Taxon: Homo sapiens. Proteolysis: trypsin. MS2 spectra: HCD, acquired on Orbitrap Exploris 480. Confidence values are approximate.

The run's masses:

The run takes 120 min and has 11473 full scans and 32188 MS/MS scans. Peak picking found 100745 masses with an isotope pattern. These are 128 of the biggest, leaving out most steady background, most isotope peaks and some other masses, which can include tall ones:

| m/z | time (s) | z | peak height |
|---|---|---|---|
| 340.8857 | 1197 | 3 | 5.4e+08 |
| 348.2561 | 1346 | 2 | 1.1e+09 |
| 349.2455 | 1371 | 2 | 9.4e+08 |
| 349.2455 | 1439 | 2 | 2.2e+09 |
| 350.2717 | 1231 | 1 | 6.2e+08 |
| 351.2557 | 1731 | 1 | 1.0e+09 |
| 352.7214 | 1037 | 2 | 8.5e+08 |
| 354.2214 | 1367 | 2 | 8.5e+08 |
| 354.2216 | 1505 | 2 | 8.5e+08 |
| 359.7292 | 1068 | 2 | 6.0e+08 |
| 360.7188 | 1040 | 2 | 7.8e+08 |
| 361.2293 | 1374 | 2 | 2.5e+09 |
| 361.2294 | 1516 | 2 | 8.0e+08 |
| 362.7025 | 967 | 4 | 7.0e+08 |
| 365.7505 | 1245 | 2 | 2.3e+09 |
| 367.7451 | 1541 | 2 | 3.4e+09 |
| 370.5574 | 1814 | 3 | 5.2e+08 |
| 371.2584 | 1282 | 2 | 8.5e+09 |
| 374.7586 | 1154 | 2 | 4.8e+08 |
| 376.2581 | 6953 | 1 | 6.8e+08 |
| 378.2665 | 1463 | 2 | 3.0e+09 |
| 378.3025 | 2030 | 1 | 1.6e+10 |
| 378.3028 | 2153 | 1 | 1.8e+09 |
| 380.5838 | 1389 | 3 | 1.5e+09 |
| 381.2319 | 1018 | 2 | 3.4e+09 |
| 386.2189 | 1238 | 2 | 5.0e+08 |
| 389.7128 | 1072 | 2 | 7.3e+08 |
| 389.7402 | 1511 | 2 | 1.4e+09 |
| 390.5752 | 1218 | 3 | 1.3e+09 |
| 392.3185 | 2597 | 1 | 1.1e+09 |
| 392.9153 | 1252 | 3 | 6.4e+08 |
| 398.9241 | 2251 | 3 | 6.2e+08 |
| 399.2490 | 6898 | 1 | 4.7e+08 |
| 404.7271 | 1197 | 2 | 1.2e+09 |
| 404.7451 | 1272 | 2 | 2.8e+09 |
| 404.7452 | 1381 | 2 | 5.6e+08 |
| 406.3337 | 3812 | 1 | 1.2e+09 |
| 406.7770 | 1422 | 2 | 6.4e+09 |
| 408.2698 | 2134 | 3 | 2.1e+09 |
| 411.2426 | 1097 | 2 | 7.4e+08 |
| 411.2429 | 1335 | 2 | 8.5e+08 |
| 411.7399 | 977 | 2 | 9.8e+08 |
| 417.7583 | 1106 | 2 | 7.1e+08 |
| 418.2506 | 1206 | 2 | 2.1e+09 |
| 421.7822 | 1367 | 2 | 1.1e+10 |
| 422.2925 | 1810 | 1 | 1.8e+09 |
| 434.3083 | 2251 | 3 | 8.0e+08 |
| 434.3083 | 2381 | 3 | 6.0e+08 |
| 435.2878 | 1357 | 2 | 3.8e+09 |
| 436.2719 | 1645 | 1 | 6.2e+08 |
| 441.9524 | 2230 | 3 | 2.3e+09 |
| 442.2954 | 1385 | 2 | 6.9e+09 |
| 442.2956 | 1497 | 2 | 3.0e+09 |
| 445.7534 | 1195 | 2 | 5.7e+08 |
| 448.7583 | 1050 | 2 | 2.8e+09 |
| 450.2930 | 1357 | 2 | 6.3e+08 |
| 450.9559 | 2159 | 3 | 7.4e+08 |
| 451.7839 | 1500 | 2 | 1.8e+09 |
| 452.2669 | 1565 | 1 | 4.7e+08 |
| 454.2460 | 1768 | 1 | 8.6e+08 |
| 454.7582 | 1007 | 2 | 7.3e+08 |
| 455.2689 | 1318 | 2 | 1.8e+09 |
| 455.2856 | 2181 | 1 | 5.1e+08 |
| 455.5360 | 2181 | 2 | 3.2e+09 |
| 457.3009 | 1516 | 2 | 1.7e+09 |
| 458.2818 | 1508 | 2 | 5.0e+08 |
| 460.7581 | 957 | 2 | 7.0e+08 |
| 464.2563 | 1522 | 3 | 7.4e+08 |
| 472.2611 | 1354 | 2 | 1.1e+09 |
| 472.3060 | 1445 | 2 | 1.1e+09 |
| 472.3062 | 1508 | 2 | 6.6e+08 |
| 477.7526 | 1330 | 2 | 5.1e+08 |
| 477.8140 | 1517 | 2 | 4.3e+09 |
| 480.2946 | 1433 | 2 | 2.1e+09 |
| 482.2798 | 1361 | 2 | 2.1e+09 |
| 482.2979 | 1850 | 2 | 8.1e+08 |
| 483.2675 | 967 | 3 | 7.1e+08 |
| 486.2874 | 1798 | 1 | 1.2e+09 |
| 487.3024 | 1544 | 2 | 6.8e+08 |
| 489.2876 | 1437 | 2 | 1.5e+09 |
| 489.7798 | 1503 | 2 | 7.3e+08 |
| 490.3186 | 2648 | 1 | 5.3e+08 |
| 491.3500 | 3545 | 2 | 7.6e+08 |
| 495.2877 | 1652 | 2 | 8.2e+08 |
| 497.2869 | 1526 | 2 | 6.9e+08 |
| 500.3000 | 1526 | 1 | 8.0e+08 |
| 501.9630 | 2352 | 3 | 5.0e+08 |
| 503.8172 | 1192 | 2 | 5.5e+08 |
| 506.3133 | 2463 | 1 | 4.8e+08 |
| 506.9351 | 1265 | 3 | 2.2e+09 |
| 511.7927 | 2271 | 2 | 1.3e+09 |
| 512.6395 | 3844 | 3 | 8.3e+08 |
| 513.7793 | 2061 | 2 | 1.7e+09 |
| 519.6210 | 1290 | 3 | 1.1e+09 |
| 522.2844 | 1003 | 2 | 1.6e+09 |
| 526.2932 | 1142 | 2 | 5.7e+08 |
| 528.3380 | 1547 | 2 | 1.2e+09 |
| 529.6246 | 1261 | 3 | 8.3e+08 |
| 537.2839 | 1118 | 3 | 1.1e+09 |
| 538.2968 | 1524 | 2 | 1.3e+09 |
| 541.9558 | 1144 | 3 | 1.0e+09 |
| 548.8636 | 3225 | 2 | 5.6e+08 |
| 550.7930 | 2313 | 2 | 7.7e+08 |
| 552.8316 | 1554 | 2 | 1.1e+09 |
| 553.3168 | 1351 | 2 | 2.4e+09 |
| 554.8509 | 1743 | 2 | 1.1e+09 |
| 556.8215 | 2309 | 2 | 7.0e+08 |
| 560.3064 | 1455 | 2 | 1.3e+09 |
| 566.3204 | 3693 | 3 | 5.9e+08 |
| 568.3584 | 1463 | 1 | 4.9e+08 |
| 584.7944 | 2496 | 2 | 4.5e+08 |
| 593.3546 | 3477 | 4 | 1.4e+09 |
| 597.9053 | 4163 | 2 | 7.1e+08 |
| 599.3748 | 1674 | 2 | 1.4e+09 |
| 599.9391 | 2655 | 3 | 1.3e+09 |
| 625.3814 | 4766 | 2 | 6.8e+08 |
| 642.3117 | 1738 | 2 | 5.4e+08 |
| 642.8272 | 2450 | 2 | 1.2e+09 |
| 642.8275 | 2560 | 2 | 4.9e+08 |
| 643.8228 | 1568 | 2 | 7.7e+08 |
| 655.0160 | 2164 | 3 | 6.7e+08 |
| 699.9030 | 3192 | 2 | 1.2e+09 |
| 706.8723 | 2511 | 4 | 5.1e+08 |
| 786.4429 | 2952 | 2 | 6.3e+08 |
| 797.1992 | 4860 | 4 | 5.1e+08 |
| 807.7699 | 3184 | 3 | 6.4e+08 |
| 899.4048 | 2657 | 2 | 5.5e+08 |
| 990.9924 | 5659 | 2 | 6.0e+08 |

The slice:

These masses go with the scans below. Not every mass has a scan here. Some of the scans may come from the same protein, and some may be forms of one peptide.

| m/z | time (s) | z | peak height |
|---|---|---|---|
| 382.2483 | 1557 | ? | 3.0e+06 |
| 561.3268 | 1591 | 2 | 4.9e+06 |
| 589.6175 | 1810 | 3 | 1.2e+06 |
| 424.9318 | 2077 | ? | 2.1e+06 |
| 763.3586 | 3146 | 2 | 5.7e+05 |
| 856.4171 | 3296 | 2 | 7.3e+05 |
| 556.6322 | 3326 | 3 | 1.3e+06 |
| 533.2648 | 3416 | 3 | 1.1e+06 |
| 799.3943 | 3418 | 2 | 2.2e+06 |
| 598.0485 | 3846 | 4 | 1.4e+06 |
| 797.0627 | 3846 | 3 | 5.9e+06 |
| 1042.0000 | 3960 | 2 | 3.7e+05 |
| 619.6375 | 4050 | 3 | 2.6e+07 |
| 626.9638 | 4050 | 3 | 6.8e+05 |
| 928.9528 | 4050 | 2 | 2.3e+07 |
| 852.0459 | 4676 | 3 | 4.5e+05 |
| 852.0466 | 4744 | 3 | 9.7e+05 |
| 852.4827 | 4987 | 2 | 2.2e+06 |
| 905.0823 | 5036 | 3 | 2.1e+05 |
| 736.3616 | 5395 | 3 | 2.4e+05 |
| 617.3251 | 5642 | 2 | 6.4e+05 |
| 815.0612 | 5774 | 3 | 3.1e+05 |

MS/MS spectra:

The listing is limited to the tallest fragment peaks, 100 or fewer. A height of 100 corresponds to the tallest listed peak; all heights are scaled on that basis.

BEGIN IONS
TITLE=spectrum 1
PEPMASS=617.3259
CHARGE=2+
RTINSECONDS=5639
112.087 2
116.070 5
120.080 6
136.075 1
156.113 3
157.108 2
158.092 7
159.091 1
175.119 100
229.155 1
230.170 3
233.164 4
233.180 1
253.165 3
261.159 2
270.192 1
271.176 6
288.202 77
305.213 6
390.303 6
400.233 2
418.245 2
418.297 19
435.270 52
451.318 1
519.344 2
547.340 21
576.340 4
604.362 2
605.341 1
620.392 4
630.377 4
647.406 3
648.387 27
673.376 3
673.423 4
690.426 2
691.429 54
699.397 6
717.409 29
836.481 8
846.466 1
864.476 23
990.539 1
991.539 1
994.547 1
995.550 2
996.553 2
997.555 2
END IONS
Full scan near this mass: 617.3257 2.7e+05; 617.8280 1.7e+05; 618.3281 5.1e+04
What each peak is:
175.12	y1+
288.20	y2+
435.27	y3+
648.39	b3+
547.34	b2+
418.30	b1+
158.09	y1-NH3+
390.30	a1+
271.18	y2-NH3+
305.21	intact tag
120.08	immonium F
620.39	a3+
630.38	b3-H2O+
233.16	int FL-CO
112.09	immonium R-NH3
519.34	a2+
418.25	y3-NH3+
157.11	y1-H2O+
261.16	int FL
270.19	y2-H2O+
Proposed sequence: (tmtpro)-LETC(triox)FLR - strong
From: Fibrillin-1 (FBN1, P35555)

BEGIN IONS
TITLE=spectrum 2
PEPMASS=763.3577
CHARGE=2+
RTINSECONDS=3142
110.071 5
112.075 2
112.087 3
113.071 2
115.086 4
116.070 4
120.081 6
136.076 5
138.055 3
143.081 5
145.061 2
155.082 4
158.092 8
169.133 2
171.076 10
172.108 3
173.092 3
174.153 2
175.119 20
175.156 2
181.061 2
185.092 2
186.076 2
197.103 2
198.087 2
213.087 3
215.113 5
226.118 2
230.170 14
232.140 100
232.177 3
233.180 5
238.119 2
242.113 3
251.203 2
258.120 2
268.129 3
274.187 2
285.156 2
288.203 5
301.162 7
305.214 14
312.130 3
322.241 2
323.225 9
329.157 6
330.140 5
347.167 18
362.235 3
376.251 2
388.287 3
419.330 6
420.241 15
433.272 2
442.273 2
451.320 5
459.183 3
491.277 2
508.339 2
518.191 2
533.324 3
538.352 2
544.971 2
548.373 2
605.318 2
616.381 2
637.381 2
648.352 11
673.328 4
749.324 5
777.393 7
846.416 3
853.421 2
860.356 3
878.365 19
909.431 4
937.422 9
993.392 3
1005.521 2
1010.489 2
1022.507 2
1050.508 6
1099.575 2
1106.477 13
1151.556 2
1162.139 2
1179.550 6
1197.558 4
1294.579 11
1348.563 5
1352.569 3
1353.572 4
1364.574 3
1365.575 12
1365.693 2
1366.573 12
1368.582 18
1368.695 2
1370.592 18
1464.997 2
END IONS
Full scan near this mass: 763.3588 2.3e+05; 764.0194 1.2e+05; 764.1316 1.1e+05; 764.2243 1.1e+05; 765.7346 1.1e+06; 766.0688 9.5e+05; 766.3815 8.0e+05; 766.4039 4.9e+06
What each peak is:
232.14	y2+
175.12	y1+
878.37	y7+
347.17	y3+
420.24	b1+
305.21	intact tag
1106.48	y9+
648.35	b3+
1294.58	b8+
937.42	b5+
158.09	y1-NH3+
777.39	b4+
329.16	y3-H2O+
1179.55	b7+
1050.51	b6+
330.14	y3-NH3+
215.11	y2-NH3+
749.32	y6+
909.43	a5+
112.09	immonium R-NH3
993.39	y8+
459.18	y4-NH3+
533.32	b2+
860.36	y7-H2O+
1022.51	a6+
1151.56	a7+
518.19	int IDEC(cam)
Proposed sequence: (tmtpro)-DIDEC(cam)LQ(deam)N(deam)GR - very strong
From: Fibrillin-1 (FBN1, P35555)

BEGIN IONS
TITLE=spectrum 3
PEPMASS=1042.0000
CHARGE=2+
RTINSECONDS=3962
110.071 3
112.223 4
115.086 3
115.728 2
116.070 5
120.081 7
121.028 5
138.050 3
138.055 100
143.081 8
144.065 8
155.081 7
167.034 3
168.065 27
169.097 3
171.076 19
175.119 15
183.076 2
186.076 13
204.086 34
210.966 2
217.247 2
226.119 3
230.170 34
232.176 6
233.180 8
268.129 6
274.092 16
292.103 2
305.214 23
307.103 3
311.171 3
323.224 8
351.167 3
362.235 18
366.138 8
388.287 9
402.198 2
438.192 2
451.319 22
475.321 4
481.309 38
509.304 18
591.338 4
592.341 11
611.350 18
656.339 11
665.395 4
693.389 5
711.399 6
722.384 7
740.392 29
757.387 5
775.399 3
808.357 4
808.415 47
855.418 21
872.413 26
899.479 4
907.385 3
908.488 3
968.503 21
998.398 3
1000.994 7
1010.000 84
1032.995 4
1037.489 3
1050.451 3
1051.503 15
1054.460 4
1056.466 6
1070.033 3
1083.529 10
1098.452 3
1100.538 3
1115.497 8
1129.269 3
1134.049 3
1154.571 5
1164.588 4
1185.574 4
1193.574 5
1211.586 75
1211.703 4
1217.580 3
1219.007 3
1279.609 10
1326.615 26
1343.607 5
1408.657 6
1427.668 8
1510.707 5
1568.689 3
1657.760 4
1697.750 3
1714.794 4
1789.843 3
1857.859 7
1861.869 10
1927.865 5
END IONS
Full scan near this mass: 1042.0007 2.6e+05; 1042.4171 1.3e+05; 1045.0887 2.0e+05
What each peak is:
1010.00	p-CH4SO++
1211.59	y8+
808.42	b5-CH4SO+
481.31	a2+
740.39	y3+
1326.62	y9+
872.41	b5+
305.21	intact tag
451.32	y1+
855.42	y4+
968.50	y5+
362.24	b1+
509.30	b2+
611.35	y2+
1051.50	b8-CH4SO+
592.34	b3-CH4SO+
656.34	b3+
1279.61	b10-CH4SO+
1083.53	y6+
1427.67	y10+
1115.50	b8+
120.08	immonium F
722.38	y3-H2O+
1408.66	b11-CH4SO+
693.39	b4-CH4SO+
1154.57	y7+
1343.61	b10+
1193.57	y8-H2O+
1510.71	y11-CH4SO+
757.39	b4+
1657.76	y12-CH4SO+
1033.00	p-H2O++
1164.59	b9-CH4SO+
1568.69	b12-CH4SO+
Proposed sequence: (tmtpro)-GFM(ox)TN(deam)GADIDEC(cam)K(tmtpro) - very strong
From: Fibrillin-1 (FBN1, P35555)

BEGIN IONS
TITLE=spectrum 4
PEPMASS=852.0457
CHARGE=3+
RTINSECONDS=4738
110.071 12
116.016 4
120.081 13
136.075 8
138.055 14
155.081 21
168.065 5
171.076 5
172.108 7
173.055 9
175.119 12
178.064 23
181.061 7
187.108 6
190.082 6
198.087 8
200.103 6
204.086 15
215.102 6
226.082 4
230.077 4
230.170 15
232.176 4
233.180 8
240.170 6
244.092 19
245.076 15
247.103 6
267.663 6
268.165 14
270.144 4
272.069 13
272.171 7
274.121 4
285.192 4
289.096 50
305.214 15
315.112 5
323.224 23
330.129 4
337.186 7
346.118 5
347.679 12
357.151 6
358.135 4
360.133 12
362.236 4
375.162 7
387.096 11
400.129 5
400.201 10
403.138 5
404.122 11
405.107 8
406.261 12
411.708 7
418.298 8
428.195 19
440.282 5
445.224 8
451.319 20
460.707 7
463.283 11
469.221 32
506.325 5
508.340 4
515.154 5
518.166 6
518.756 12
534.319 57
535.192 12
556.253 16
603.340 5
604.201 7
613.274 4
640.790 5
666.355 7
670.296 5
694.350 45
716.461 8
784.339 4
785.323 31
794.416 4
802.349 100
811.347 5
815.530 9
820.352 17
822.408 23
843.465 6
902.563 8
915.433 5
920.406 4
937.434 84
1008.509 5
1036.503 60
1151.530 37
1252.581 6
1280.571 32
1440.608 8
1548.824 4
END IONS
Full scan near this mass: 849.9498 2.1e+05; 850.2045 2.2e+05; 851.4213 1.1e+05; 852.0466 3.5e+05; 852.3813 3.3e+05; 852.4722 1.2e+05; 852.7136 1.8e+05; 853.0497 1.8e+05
What each peak is:
802.35	y8+
937.43	b6+
1036.50	b7+
534.32	b3+
289.10	int C(cam)Q
694.35	b4+
1151.53	b8+
1280.57	b9+
785.32	y8-NH3+
822.41	b5+
155.08	int PG
428.20	int PGLC(cam)
244.09	int QD
556.25	int PGLC(cam)Q
245.08	int DE
305.21	intact tag
268.17	int IPG
535.19	y5+
406.26	b1+
360.13	int AC(cam)Q
404.12	int C(cam)QD
463.28	b2+
387.10	int DEC(cam)-H2O
173.06	y2-NH3+
1440.61	b10+
405.11	int DEC(cam)
172.11	int QA-CO
666.36	a4+
375.16	y4+
190.08	y2+
215.10	int DV
357.15	y4-H2O+
518.17	y5-NH3+
187.11	int DV-CO
1252.58	a9+
247.10	y3+
200.10	int QA
1008.51	a7+
506.33	a3+
915.43	y9+
403.14	int C(cam)QGG
346.12	int C(cam)QG
613.27	int PGLC(cam)QG
230.08	y3-NH3+
274.12	int LC(cam)
330.13	int DVD
358.14	y4-NH3+
920.41	b6-NH3+
794.42	a5+
Proposed sequence: (tmtpro)-TGAC(cam)QDVDEC(cam)QAIPGLC(cam)QGGN - strong
From: Fibrillin-1 (FBN1, P35555) (or a close relative)

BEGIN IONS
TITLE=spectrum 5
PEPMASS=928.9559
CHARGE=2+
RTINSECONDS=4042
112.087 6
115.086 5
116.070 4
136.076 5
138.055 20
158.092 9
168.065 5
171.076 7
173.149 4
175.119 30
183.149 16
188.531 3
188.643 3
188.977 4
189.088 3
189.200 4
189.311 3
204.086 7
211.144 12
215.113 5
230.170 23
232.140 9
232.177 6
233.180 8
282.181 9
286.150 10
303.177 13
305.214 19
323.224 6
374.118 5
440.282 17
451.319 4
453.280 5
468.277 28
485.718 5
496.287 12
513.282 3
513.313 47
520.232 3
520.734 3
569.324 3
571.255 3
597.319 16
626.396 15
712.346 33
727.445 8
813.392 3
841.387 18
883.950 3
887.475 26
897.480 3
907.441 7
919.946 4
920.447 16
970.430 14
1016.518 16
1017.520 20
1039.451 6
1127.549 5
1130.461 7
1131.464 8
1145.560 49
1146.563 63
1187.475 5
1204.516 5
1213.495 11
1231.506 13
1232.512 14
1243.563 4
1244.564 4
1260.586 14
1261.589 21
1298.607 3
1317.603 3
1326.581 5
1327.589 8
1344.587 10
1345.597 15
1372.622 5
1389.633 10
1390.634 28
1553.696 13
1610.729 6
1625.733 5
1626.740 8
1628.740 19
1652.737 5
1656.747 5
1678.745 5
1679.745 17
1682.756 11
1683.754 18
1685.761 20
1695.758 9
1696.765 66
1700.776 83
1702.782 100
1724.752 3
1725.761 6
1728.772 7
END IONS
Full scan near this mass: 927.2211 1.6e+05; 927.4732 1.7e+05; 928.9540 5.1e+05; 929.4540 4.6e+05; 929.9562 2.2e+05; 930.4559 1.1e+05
What each peak is:
1146.56	y10+ 13C
1145.56	y10+
513.31	y5+
712.35	b3+
175.12	y1+
468.28	b1+
887.48	y8+
1261.59	y11+ 13C
1017.52	y9+ 13C
305.21	intact tag
841.39	b4+
440.28	a1+
920.45	p-NH3++
597.32	b2+
1016.52	y9+
626.40	y6+
1345.60	b8+ 13C
970.43	b5+
1260.59	y11+
1232.51	b7+ 13C
1231.51	b7+
303.18	y3+
496.29	y5-NH3+
1213.50	b7-H2O+
286.15	y3-NH3+
1389.63	y12+
1344.59	b8+
282.18	int PIA
232.14	y2+
158.09	y1-NH3+
1131.46	b6+ 13C
727.45	y7+
1130.46	b6+
112.09	immonium R-NH3
136.08	immonium Y
1326.58	b8-H2O+
374.12	int EDE
215.11	y2-NH3+
1127.55	y10-H2O+
1244.56	y11-NH3+ 13C
919.95	p-H2O++
1243.56	y11-NH3+
569.32	a2+
813.39	a4+
Proposed sequence: (tmtpro)-YEDEEC(cam)TLPIAGR - very strong
From: Fibrillin-1 (FBN1, P35555)

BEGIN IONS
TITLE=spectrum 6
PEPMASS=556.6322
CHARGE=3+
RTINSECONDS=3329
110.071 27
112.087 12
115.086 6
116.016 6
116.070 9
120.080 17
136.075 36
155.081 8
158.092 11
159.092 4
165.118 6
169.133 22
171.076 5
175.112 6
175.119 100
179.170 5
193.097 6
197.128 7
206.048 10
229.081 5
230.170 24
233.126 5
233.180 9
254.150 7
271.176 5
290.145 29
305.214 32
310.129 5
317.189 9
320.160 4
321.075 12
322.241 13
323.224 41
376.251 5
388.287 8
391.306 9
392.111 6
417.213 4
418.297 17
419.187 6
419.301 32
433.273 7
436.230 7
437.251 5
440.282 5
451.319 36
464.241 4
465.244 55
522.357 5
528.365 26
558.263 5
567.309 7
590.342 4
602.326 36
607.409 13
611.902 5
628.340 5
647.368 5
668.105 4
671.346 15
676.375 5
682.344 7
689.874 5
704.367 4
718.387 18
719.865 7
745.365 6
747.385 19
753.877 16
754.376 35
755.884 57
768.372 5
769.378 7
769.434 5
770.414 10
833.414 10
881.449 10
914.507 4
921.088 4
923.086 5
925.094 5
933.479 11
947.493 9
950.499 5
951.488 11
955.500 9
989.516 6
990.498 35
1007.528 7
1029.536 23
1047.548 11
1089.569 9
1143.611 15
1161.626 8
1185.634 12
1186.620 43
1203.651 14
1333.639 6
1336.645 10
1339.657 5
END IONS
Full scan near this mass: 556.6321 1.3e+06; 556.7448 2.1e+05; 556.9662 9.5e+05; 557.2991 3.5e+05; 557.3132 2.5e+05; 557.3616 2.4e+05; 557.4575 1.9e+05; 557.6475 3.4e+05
What each peak is:
175.12	y1+
465.24	b1+
1186.62	y10-NH3+
602.33	y10++
136.08	immonium Y
990.50	y8-NH3+
305.21	intact tag
290.15	y2+
747.39	b10++
718.39	b4+
671.35	y5-NH3+
1203.65	y10+
1185.63	y10-H2O+
112.09	immonium R-NH3
933.48	y7-NH3+
158.09	y1-NH3+
770.41	y6-NH3+
881.45	b5+
1089.57	y9-NH3+
1007.53	y8+
254.15	int PVG
419.19	y3+
989.52	y8-H2O+
950.50	y7+
437.25	a1+
689.87	b9++
558.26	y4-NH3+
769.43	y6-H2O+
320.16	int VGY
417.21	int PVGY
Proposed sequence: (tmtpro)-C(cam)PVGYVLREDR - very strong
From: Fibrillin-1 (FBN1, P35555)

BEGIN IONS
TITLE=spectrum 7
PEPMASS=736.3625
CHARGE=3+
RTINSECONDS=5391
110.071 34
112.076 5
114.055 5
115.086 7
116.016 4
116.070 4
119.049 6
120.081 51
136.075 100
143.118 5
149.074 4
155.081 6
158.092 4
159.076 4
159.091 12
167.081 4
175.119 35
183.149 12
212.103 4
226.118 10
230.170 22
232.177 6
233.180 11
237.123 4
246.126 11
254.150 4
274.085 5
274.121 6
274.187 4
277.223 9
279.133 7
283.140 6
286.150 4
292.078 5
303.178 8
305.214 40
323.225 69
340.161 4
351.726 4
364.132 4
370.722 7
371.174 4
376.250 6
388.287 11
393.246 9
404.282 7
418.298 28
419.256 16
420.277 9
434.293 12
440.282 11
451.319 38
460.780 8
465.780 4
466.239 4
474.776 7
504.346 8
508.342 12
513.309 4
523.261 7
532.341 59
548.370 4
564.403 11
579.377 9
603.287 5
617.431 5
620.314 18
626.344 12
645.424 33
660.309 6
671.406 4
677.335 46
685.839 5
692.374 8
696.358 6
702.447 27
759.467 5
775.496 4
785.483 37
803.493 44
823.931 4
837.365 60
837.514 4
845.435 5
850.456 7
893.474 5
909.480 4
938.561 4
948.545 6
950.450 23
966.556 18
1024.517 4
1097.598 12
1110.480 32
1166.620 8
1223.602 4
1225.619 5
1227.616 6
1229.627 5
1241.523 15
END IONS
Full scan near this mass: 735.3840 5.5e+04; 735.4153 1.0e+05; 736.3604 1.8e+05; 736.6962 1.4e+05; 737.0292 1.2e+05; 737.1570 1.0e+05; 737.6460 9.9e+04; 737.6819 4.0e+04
What each peak is:
136.08	immonium Y
837.37	y7+
532.34	b2+
677.34	y6+
803.49	b5+
305.21	intact tag
785.48	b5-H2O+
175.12	y1+
645.42	b3+
1110.48	y9+
702.45	b4+
950.45	y8+
620.31	y5+
966.56	b6+
419.26	b1+
1241.52	y10+
1097.60	b7+
246.13	int C(cam)I-CO
303.18	y2+
504.35	a2+
523.26	y4+
660.31	y6-NH3+
155.08	int GP
948.55	b6-H2O+
274.12	int C(cam)I
617.43	a3+
603.29	y5-NH3+
292.08	int MC(cam)
212.10	int GPG
159.08	int GT
158.09	y1-NH3+
286.15	y2-NH3+
466.24	y3+
775.50	a5+
938.56	a6+
Proposed sequence: (tmtpro)-NLIGTYMC(cam)IC(cam)GPGYQR - very strong
From: Fibrillin-1 (FBN1, P35555)

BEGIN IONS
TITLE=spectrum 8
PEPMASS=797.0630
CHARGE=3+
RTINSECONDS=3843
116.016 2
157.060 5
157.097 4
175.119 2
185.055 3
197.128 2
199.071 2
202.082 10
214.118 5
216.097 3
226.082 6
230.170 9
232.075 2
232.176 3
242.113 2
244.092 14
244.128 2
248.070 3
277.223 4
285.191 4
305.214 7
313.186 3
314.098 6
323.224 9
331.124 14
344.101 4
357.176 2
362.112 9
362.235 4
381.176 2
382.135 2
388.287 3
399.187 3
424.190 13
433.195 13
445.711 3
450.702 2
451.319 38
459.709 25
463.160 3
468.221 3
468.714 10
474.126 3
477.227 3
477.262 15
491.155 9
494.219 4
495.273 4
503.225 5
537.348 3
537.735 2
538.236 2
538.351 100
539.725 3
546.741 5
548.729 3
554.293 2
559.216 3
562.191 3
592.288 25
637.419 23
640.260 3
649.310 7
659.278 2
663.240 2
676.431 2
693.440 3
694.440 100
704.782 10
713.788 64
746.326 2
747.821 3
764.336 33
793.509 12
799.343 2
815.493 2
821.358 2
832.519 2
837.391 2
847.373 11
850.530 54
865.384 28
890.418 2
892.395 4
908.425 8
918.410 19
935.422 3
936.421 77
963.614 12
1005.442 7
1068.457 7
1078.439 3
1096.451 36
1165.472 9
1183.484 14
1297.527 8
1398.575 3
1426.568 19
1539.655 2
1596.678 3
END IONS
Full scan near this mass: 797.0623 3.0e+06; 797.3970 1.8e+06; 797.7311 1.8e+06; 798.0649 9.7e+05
What each peak is:
694.44	y4+
538.35	y2+
936.42	b7+
850.53	y6+
451.32	y1+
1096.45	b8+
764.34	b5+
865.38	b6+
592.29	b3+
637.42	y3+
1426.57	b11+
918.41	b7-H2O+
477.26	b2+
1183.48	b9+
331.12	int SNE
244.09	int NE
963.61	y7+
793.51	y5+
847.37	b6-H2O+
202.08	int SN
362.11	int C(cam)SN
1165.47	b9-H2O+
491.16	int C(cam)SNE
908.43	a7+
1297.53	b10+
649.31	b4+
305.21	intact tag
1068.46	a8+
226.08	int NE-H2O
214.12	int GVG
157.10	int GV
362.24	b1+
344.10	int C(cam)SN-H2O
248.07	int C(cam)S
1078.44	b8-H2O+
216.10	int NE-CO
313.19	int GVGV
1398.58	a11+
1596.68	b13+
232.08	int AC(cam)
832.52	y6-H2O+
676.43	y4-H2O+
244.13	int GVS
357.18	int NEI
1539.66	b12+
837.39	a6+
746.33	b5-H2O+
Proposed sequence: (tmtpro)-GDN(deam)GDTAC(cam)SNEIGVGVSK(tmtpro) - very strong
From: Fibrillin-1 (FBN1, P35555)

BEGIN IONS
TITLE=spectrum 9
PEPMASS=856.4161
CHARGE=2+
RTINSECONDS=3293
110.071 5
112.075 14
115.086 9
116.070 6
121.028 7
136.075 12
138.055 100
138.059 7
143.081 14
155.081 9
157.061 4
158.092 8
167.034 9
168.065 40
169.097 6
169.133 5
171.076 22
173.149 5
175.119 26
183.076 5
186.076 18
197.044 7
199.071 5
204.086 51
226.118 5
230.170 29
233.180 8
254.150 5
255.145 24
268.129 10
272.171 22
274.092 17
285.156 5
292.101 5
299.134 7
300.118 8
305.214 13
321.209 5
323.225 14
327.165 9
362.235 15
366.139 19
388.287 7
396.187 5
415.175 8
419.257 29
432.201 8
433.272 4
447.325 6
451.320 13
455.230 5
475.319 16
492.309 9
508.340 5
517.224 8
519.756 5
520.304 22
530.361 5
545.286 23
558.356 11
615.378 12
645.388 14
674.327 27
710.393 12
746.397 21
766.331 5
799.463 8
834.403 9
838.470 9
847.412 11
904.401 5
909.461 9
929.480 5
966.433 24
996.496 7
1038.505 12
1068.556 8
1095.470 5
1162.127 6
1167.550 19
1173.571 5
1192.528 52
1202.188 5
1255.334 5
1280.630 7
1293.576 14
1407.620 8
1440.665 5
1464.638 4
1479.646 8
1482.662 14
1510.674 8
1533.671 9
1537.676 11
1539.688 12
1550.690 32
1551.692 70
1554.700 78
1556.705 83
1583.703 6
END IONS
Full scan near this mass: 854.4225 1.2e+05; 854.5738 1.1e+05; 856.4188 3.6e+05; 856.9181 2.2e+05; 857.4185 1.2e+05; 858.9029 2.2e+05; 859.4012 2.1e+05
What each peak is:
1192.53	y9+
419.26	b1+
674.33	y5+
175.12	y1+
966.43	y7+
255.15	y2-NH3+
545.29	y4+
272.17	y2+
520.30	b2+
746.40	b4+
1167.55	b7+
1293.58	y10+
305.21	intact tag
1038.51	b6+
136.08	immonium Y
847.41	p-H2O++
909.46	b5+
492.31	a2+
432.20	y3+
158.09	y1-NH3+
415.18	y3-NH3+
1280.63	b8+
1440.67	b9+
1095.47	y8+
Proposed sequence: (tmtpro)-NTPEYEELC(cam)PR - very strong
From: Fibrillin-1 (FBN1, P35555)

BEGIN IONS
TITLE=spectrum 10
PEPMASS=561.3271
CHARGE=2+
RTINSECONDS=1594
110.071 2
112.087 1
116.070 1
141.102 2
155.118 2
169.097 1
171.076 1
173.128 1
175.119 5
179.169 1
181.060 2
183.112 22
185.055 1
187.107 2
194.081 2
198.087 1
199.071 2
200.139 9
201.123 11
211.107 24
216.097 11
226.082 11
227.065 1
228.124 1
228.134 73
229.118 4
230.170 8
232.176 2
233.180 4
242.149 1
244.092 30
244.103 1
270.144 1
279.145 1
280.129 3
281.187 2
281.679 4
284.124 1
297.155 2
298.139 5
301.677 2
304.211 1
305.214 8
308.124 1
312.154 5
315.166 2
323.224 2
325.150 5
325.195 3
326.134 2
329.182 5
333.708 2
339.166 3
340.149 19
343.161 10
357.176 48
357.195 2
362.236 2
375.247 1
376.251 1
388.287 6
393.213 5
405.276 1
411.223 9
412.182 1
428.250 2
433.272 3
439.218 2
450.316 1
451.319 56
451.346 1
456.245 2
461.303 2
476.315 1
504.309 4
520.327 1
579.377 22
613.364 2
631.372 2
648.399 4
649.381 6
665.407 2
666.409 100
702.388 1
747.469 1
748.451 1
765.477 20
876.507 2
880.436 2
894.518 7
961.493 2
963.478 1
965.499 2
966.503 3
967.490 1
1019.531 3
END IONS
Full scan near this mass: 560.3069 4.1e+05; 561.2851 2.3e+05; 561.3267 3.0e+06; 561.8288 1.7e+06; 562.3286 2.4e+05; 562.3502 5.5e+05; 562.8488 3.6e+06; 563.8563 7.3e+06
What each peak is:
666.41	y3+
228.13	b2+
451.32	y1+
357.18	b3+
244.09	int NE
211.11	b2-NH3+
579.38	y2+
765.48	y4+
340.15	b3-NH3+
201.12	int EV-CO
216.10	int SQ
226.08	int NE-H2O
343.16	int NEV
200.14	a2+
305.21	intact tag
894.52	y5+
649.38	y3-NH3+
325.15	int NEV-H2O
329.18	a3+
648.40	y3-H2O+
229.12	int EV
339.17	b3-H2O+
439.22	b4-NH3+
428.25	a4+
297.16	int VSQ-H2O
456.25	b4+
876.51	y5-H2O+
187.11	int VS
315.17	int VSQ
747.47	y4-H2O+
198.09	int SQ-H2O
169.10	int VS-H2O
748.45	y4-NH3+
Proposed sequence: LNEVSQK(tmtpro) - very strong
From: Fibrillin-1 (FBN1, P35555)

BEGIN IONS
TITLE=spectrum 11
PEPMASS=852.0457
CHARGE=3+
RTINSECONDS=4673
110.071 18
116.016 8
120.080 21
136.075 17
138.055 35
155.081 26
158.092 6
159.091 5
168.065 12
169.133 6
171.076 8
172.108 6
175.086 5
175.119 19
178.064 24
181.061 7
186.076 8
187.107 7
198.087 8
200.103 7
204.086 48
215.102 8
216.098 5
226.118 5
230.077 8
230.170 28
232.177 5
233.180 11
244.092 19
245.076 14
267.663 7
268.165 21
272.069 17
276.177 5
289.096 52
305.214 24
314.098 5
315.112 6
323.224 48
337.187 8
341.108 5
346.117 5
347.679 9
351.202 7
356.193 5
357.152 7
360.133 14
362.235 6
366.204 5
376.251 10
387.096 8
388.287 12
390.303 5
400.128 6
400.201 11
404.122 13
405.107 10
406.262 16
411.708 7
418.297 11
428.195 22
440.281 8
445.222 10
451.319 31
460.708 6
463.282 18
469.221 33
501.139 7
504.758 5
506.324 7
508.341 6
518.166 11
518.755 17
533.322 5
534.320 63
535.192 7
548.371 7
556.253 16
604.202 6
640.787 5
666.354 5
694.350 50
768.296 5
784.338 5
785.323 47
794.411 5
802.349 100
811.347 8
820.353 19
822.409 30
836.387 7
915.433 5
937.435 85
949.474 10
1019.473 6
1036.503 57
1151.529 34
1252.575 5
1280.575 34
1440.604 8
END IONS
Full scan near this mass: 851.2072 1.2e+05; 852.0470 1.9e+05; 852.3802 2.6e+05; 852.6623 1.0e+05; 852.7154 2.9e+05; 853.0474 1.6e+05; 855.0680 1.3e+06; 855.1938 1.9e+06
The same precursor as scan 4. Shared peaks include that scan's b6+, b7+, b8+, b9+, b10+, y5+, y8+ and y9+.
What each peak is:
802.35	y8+
937.44	b6+
534.32	b3+
1036.50	b7+
289.10	int GAC(cam)
694.35	b4+
785.32	y8-NH3+
1280.58	b9+
1151.53	b8+
822.41	b5+
305.21	intact tag
428.20	int PGLC(cam)
268.17	int IPG
463.28	b2+
406.26	b1+
556.25	int PGLC(cam)Q
360.13	int AC(cam)Q
404.12	int C(cam)QD
518.17	y5-NH3+
405.11	int DEC(cam)
230.08	y3-NH3+
387.10	int DEC(cam)-H2O
1440.60	b10+
535.19	y5+
506.32	a3+
357.15	y4-H2O+
1019.47	b7-NH3+
915.43	y9+
346.12	int C(cam)QG
1252.58	a9+
666.35	a4+
794.41	a5+
Proposed sequence: (tmtpro)-TGAC(cam)QDVDEC(cam)QAIPGLC(cam)QGGN - strong
From: Fibrillin-1 (FBN1, P35555) (or a close relative)

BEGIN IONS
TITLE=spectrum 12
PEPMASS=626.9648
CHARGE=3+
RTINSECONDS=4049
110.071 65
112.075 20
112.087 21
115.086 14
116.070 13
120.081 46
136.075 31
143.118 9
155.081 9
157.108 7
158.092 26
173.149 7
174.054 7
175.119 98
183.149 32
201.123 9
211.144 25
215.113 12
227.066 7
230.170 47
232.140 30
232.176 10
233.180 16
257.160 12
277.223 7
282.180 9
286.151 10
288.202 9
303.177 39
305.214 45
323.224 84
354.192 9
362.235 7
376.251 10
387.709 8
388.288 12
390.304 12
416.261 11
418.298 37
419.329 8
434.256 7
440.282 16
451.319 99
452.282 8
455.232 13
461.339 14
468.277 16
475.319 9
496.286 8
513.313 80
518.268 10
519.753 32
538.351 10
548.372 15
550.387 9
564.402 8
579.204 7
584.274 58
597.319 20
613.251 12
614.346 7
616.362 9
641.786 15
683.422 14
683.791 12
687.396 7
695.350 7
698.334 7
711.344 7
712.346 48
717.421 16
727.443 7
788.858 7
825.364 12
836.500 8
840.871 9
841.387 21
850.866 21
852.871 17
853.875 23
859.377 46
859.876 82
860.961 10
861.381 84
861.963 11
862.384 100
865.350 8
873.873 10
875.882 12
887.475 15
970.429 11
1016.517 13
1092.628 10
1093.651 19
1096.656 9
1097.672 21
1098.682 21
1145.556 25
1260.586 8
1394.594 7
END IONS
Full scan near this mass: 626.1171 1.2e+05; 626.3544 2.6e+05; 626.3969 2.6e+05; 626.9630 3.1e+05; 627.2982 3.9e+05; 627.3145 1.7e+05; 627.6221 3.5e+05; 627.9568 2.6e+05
Against scan 5, the neutral mass is about 21.98 Da heavier. Recurring here: that scan's b3+, b4+, y1+, y2+, y3+, y5+, y7+ and y8+.
What each peak is:
175.12	y1+
513.31	y5+
584.27	y10++
712.35	b3+
305.21	intact tag
303.18	y3+
519.75	y9++
136.08	immonium Y
232.14	y2+
158.09	y1-NH3+
112.09	immonium R-NH3
841.39	b4+
597.32	b2+
440.28	a1+
468.28	b1+
887.48	y8+
641.79	y11++
257.16	y5++
215.11	y2-NH3+
416.26	y4+
286.15	y3-NH3+
282.18	int PIA
496.29	y5-NH3+
157.11	y1-H2O+
1394.59	y12-NH3+
727.44	y7+
Proposed sequence: (tmtpro)-YEDEEC(cam)TLPIAGR and a sodium ion in place of a proton (+21.982 Da), position not fixed by the fragments - strong
From: Fibrillin-1 (FBN1, P35555)

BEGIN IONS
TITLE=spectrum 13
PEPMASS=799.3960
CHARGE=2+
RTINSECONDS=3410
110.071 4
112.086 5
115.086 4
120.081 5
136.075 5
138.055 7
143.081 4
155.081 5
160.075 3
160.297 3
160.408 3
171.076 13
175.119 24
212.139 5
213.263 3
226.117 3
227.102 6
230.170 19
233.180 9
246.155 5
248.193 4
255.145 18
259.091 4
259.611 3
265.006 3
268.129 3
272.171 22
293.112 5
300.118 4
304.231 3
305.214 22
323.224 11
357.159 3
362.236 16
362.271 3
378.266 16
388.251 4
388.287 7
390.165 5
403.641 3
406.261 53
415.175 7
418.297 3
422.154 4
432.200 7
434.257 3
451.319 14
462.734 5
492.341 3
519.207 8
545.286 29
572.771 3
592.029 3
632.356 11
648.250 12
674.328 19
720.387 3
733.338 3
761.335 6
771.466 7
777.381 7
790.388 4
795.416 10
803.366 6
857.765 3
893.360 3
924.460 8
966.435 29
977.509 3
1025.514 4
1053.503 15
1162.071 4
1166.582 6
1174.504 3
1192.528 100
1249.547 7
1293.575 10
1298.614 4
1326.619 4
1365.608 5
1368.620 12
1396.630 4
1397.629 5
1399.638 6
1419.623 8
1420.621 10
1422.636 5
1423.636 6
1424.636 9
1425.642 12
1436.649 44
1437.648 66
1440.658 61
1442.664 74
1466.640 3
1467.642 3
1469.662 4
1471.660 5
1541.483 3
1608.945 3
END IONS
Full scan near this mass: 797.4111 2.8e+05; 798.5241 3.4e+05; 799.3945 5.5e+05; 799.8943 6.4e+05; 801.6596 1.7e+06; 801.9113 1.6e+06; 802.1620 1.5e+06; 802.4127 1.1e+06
Against scan 9, the neutral mass is about 114.04 Da lighter. Recurring here: that scan's y1+, y2+, y3+, y4+, y5+, y7+ and y9+. Moved by the same mass: that scan's b2+ to 406.26 (b1+ here), b4+ to 632.36 (b3+ here), b5+ to 795.42 (b4+ here), b6+ to 924.46 (b5+ here), b7+ to 1053.50 (b6+ here).
What each peak is:
1192.53	y9+
406.26	b1+
545.29	y4+
966.44	y7+
175.12	y1+
305.21	intact tag
272.17	y2+
674.33	y5+
255.15	y2-NH3+
378.27	a1+
1053.50	b6+
648.25	int PEYEE
632.36	b3+
795.42	b4+
924.46	b5+
519.21	int PEYE
415.18	y3-NH3+
432.20	y3+
761.34	int PEYEEL
1166.58	b7+
803.37	y6+
390.17	int PEY
136.08	immonium Y
112.09	immonium R-NH3
1326.62	b8+
422.15	int EYE
790.39	p-H2O++
1025.51	a6+
Proposed sequence: (tmtpro)-TPEYEELC(cam)PR - very strong
From: Fibrillin-1 (FBN1, P35555)

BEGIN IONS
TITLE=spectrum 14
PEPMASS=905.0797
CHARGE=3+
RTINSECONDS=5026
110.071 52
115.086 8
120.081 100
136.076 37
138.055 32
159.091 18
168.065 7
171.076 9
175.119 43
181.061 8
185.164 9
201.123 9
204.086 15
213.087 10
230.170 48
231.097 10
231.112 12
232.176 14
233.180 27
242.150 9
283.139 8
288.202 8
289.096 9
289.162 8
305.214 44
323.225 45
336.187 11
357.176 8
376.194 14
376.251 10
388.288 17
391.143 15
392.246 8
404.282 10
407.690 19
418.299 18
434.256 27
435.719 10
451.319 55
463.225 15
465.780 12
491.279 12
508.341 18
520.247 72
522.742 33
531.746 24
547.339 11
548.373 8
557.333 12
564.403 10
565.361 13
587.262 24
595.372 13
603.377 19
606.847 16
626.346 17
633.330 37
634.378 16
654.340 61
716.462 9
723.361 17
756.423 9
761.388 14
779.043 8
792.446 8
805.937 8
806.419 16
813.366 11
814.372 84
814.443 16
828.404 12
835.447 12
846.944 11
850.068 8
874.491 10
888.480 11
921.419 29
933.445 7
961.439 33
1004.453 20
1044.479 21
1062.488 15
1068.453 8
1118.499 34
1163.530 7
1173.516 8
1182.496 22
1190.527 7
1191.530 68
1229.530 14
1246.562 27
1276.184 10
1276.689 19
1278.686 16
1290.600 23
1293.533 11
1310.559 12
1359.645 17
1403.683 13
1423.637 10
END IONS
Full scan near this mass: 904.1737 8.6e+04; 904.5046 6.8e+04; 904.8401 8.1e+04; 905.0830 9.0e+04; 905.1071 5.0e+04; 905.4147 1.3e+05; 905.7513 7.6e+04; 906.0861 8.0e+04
What each peak is:
120.08	immonium F
814.37	b4+
520.25	y5+
1191.53	b7+
654.34	b3+
305.21	intact tag
175.12	y1+
633.33	y6+
136.08	immonium Y
1118.50	y10-CH4SO+
961.44	b5+
921.42	y8+
1246.56	y11-CH4SO+
434.26	b1+
1290.60	b8+
1182.50	y10+
1044.48	b6-H2O+
1004.45	y9-CH4SO+
626.35	a3+
1359.65	y12-CH4SO+
463.23	y4+
1062.49	b6+
376.19	y3+
761.39	y7+
1403.68	b9+
491.28	b2+
1310.56	y11+
1293.53	y11-NH3+
231.10	int TE
1423.64	y12+
213.09	int TE-H2O
289.10	int C(cam)Q
242.15	int LQ
1173.52	b7-H2O+
1068.45	y9+
289.16	y2+
1163.53	a7+
933.45	a5+
Proposed sequence: (tmtpro)-EGYC(cam)FTEVLQNM(ox)C(cam)QIGSSNR - very strong
From: Fibrillin-1 (FBN1, P35555)

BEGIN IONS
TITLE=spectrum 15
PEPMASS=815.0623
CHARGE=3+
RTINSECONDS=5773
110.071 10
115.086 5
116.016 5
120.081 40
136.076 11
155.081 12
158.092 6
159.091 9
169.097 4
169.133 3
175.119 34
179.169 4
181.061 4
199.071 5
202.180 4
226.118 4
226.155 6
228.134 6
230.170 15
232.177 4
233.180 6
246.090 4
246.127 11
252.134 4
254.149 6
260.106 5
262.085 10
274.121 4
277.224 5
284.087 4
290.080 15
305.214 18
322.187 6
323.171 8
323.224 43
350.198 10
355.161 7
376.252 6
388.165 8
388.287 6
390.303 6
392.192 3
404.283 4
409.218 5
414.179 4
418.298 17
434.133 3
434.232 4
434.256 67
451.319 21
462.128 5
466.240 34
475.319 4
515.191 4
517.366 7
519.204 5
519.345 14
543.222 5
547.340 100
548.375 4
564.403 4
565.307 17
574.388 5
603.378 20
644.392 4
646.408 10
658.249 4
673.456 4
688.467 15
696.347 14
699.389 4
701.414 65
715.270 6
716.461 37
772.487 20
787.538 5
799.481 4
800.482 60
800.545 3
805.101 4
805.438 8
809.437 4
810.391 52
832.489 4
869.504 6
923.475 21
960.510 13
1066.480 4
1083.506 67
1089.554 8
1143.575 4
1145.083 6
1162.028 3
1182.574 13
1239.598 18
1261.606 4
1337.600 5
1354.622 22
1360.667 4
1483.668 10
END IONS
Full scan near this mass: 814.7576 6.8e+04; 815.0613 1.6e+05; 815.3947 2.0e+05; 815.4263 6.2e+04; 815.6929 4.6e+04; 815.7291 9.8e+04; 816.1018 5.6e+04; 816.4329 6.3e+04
What each peak is:
547.34	b2+
1083.51	y9+
434.26	b1+
701.41	b4+
800.48	b5+
810.39	y7+
120.08	immonium F
175.12	y1+
466.24	y4+
1354.62	y12+
923.48	y8+
772.49	a5+
305.21	intact tag
1239.60	y11+
565.31	y5+
290.08	int C(cam)E
696.35	y6+
519.35	a2+
1182.57	y10+
960.51	b6+
155.08	int PG
246.13	int C(cam)I-CO
1483.67	y13+
262.09	int C(cam)E-CO
388.17	int C(cam)IN
1089.55	b7+
228.13	int IN
158.09	y1-NH3+
322.19	y2+
254.15	int PGV
1337.60	y12-NH3+
462.13	int C(cam)EN(deam)G
409.22	y3+
519.20	int C(cam)INM
260.11	int VC(cam)
543.22	int PGVC(cam)E
644.39	b3+
1360.67	b10+
274.12	int C(cam)I
1261.61	b9+
246.09	int NM
1066.48	y9-NH3+
658.25	int PGVC(cam)EN(deam)
414.18	int PGVC(cam)
392.19	y3-NH3+
Proposed sequence: (tmtpro)-EIPGVC(cam)EN(deam)GVC(cam)INMVGSFR - very strong
From: Fibrillin-1 (FBN1, P35555)

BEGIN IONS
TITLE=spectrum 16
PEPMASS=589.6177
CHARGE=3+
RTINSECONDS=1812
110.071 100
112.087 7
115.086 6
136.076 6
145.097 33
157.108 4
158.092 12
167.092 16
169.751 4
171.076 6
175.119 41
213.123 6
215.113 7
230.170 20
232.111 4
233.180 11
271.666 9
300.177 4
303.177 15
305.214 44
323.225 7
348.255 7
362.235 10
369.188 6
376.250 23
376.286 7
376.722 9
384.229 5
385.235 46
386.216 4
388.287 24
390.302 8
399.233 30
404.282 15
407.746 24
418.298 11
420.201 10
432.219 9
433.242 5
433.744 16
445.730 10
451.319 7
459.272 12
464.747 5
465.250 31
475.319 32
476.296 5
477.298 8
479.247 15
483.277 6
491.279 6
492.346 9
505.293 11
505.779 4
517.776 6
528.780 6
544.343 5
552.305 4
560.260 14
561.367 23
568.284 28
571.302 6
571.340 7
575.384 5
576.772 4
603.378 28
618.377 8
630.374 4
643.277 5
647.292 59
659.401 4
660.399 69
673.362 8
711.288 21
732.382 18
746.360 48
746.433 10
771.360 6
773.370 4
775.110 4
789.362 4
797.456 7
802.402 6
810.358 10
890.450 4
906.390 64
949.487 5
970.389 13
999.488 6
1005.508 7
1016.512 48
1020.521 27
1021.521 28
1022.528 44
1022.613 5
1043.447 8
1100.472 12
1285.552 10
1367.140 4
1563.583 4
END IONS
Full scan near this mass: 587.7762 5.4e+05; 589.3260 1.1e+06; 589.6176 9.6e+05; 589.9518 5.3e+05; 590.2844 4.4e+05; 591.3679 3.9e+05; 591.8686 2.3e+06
What each peak is:
110.07	immonium H
660.40	b4+
906.39	y9-CH4SO+
647.29	y7-CH4SO+
746.36	y8-CH4SO+
305.21	intact tag
175.12	y1+
475.32	b2+
399.23	b5++
603.38	b3+
568.28	p-CH4SO+++
711.29	y7+
479.25	b6++
560.26	y6-CH4SO+
970.39	y9+
158.09	y1-NH3+
1100.47	y11-CH4SO+
418.30	b1+
810.36	y8+
1285.55	y13-CH4SO+
420.20	y4+
390.30	a1+
1043.45	y10-CH4SO+
797.46	b5+
215.11	y2-NH3+
112.09	immonium R-NH3
528.78	b7++
575.38	a3+
157.11	y1-H2O+
Proposed sequence: (tmtpro)-IGQGHC(cam)VSGM(ox)GMGR - strong
From: Fibrillin-1 (FBN1, P35555)

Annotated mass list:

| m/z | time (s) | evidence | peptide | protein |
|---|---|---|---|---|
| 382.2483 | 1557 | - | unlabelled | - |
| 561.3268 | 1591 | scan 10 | LNEVSQK(tmtpro) | FBN1 |
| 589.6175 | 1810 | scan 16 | (tmtpro)-IGQGHC(cam)VSGM(ox)GMGR | FBN1 |
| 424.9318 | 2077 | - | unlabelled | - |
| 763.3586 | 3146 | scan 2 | (tmtpro)-DIDEC(cam)LQ(deam)N(deam)GR | FBN1 |
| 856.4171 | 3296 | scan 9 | (tmtpro)-NTPEYEELC(cam)PR | FBN1 |
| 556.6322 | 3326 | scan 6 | (tmtpro)-C(cam)PVGYVLREDR | FBN1 |
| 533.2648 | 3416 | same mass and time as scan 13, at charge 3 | (tmtpro)-TPEYEELC(cam)PR | FBN1 |
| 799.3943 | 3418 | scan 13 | (tmtpro)-TPEYEELC(cam)PR | FBN1 |
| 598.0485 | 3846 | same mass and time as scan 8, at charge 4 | (tmtpro)-GDN(deam)GDTAC(cam)SNEIGVGVSK(tmtpro) | FBN1 |
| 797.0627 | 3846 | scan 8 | (tmtpro)-GDN(deam)GDTAC(cam)SNEIGVGVSK(tmtpro) | FBN1 |
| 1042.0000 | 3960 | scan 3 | (tmtpro)-GFM(ox)TN(deam)GADIDEC(cam)K(tmtpro) | FBN1 |
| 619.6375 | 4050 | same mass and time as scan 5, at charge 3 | (tmtpro)-YEDEEC(cam)TLPIAGR | FBN1 |
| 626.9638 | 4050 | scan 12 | (tmtpro)-YEDEEC(cam)TLPIAGR, carrying a sodium ion in place of a proton (+21.982 Da) at an undetermined site | FBN1 |
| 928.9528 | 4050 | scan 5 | (tmtpro)-YEDEEC(cam)TLPIAGR | FBN1 |
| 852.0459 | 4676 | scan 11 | (tmtpro)-TGAC(cam)QDVDEC(cam)QAIPGLC(cam)QGGN | FBN1 (or a close relative) |
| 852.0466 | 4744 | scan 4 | (tmtpro)-TGAC(cam)QDVDEC(cam)QAIPGLC(cam)QGGN | FBN1 (or a close relative) |
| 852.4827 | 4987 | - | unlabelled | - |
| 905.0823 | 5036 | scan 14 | (tmtpro)-EGYC(cam)FTEVLQNM(ox)C(cam)QIGSSNR | FBN1 |
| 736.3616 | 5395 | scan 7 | (tmtpro)-NLIGTYMC(cam)IC(cam)GPGYQR | FBN1 |
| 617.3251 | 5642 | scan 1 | (tmtpro)-LETC(triox)FLR | FBN1 |
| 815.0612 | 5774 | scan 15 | (tmtpro)-EIPGVC(cam)EN(deam)GVC(cam)INMVGSFR | FBN1 |

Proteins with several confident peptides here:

- Scans 1, 2, 3, 4, 5, 6, 7, 8, 9, 10, 11, 12, 13, 14, 15 and 16: 14 peptides of Fibrillin-1 (FBN1, P35555). These scans cover residues 241-261, 279-285, 530-539, 955-974, 1000-1010, 1542-1559, 1772-1790, 2232-2242, 2267-2282, 2336-2355, 2395-2407 and 2681-2694 of its 2871 residues. 1 of the peptides could also come from a close relative.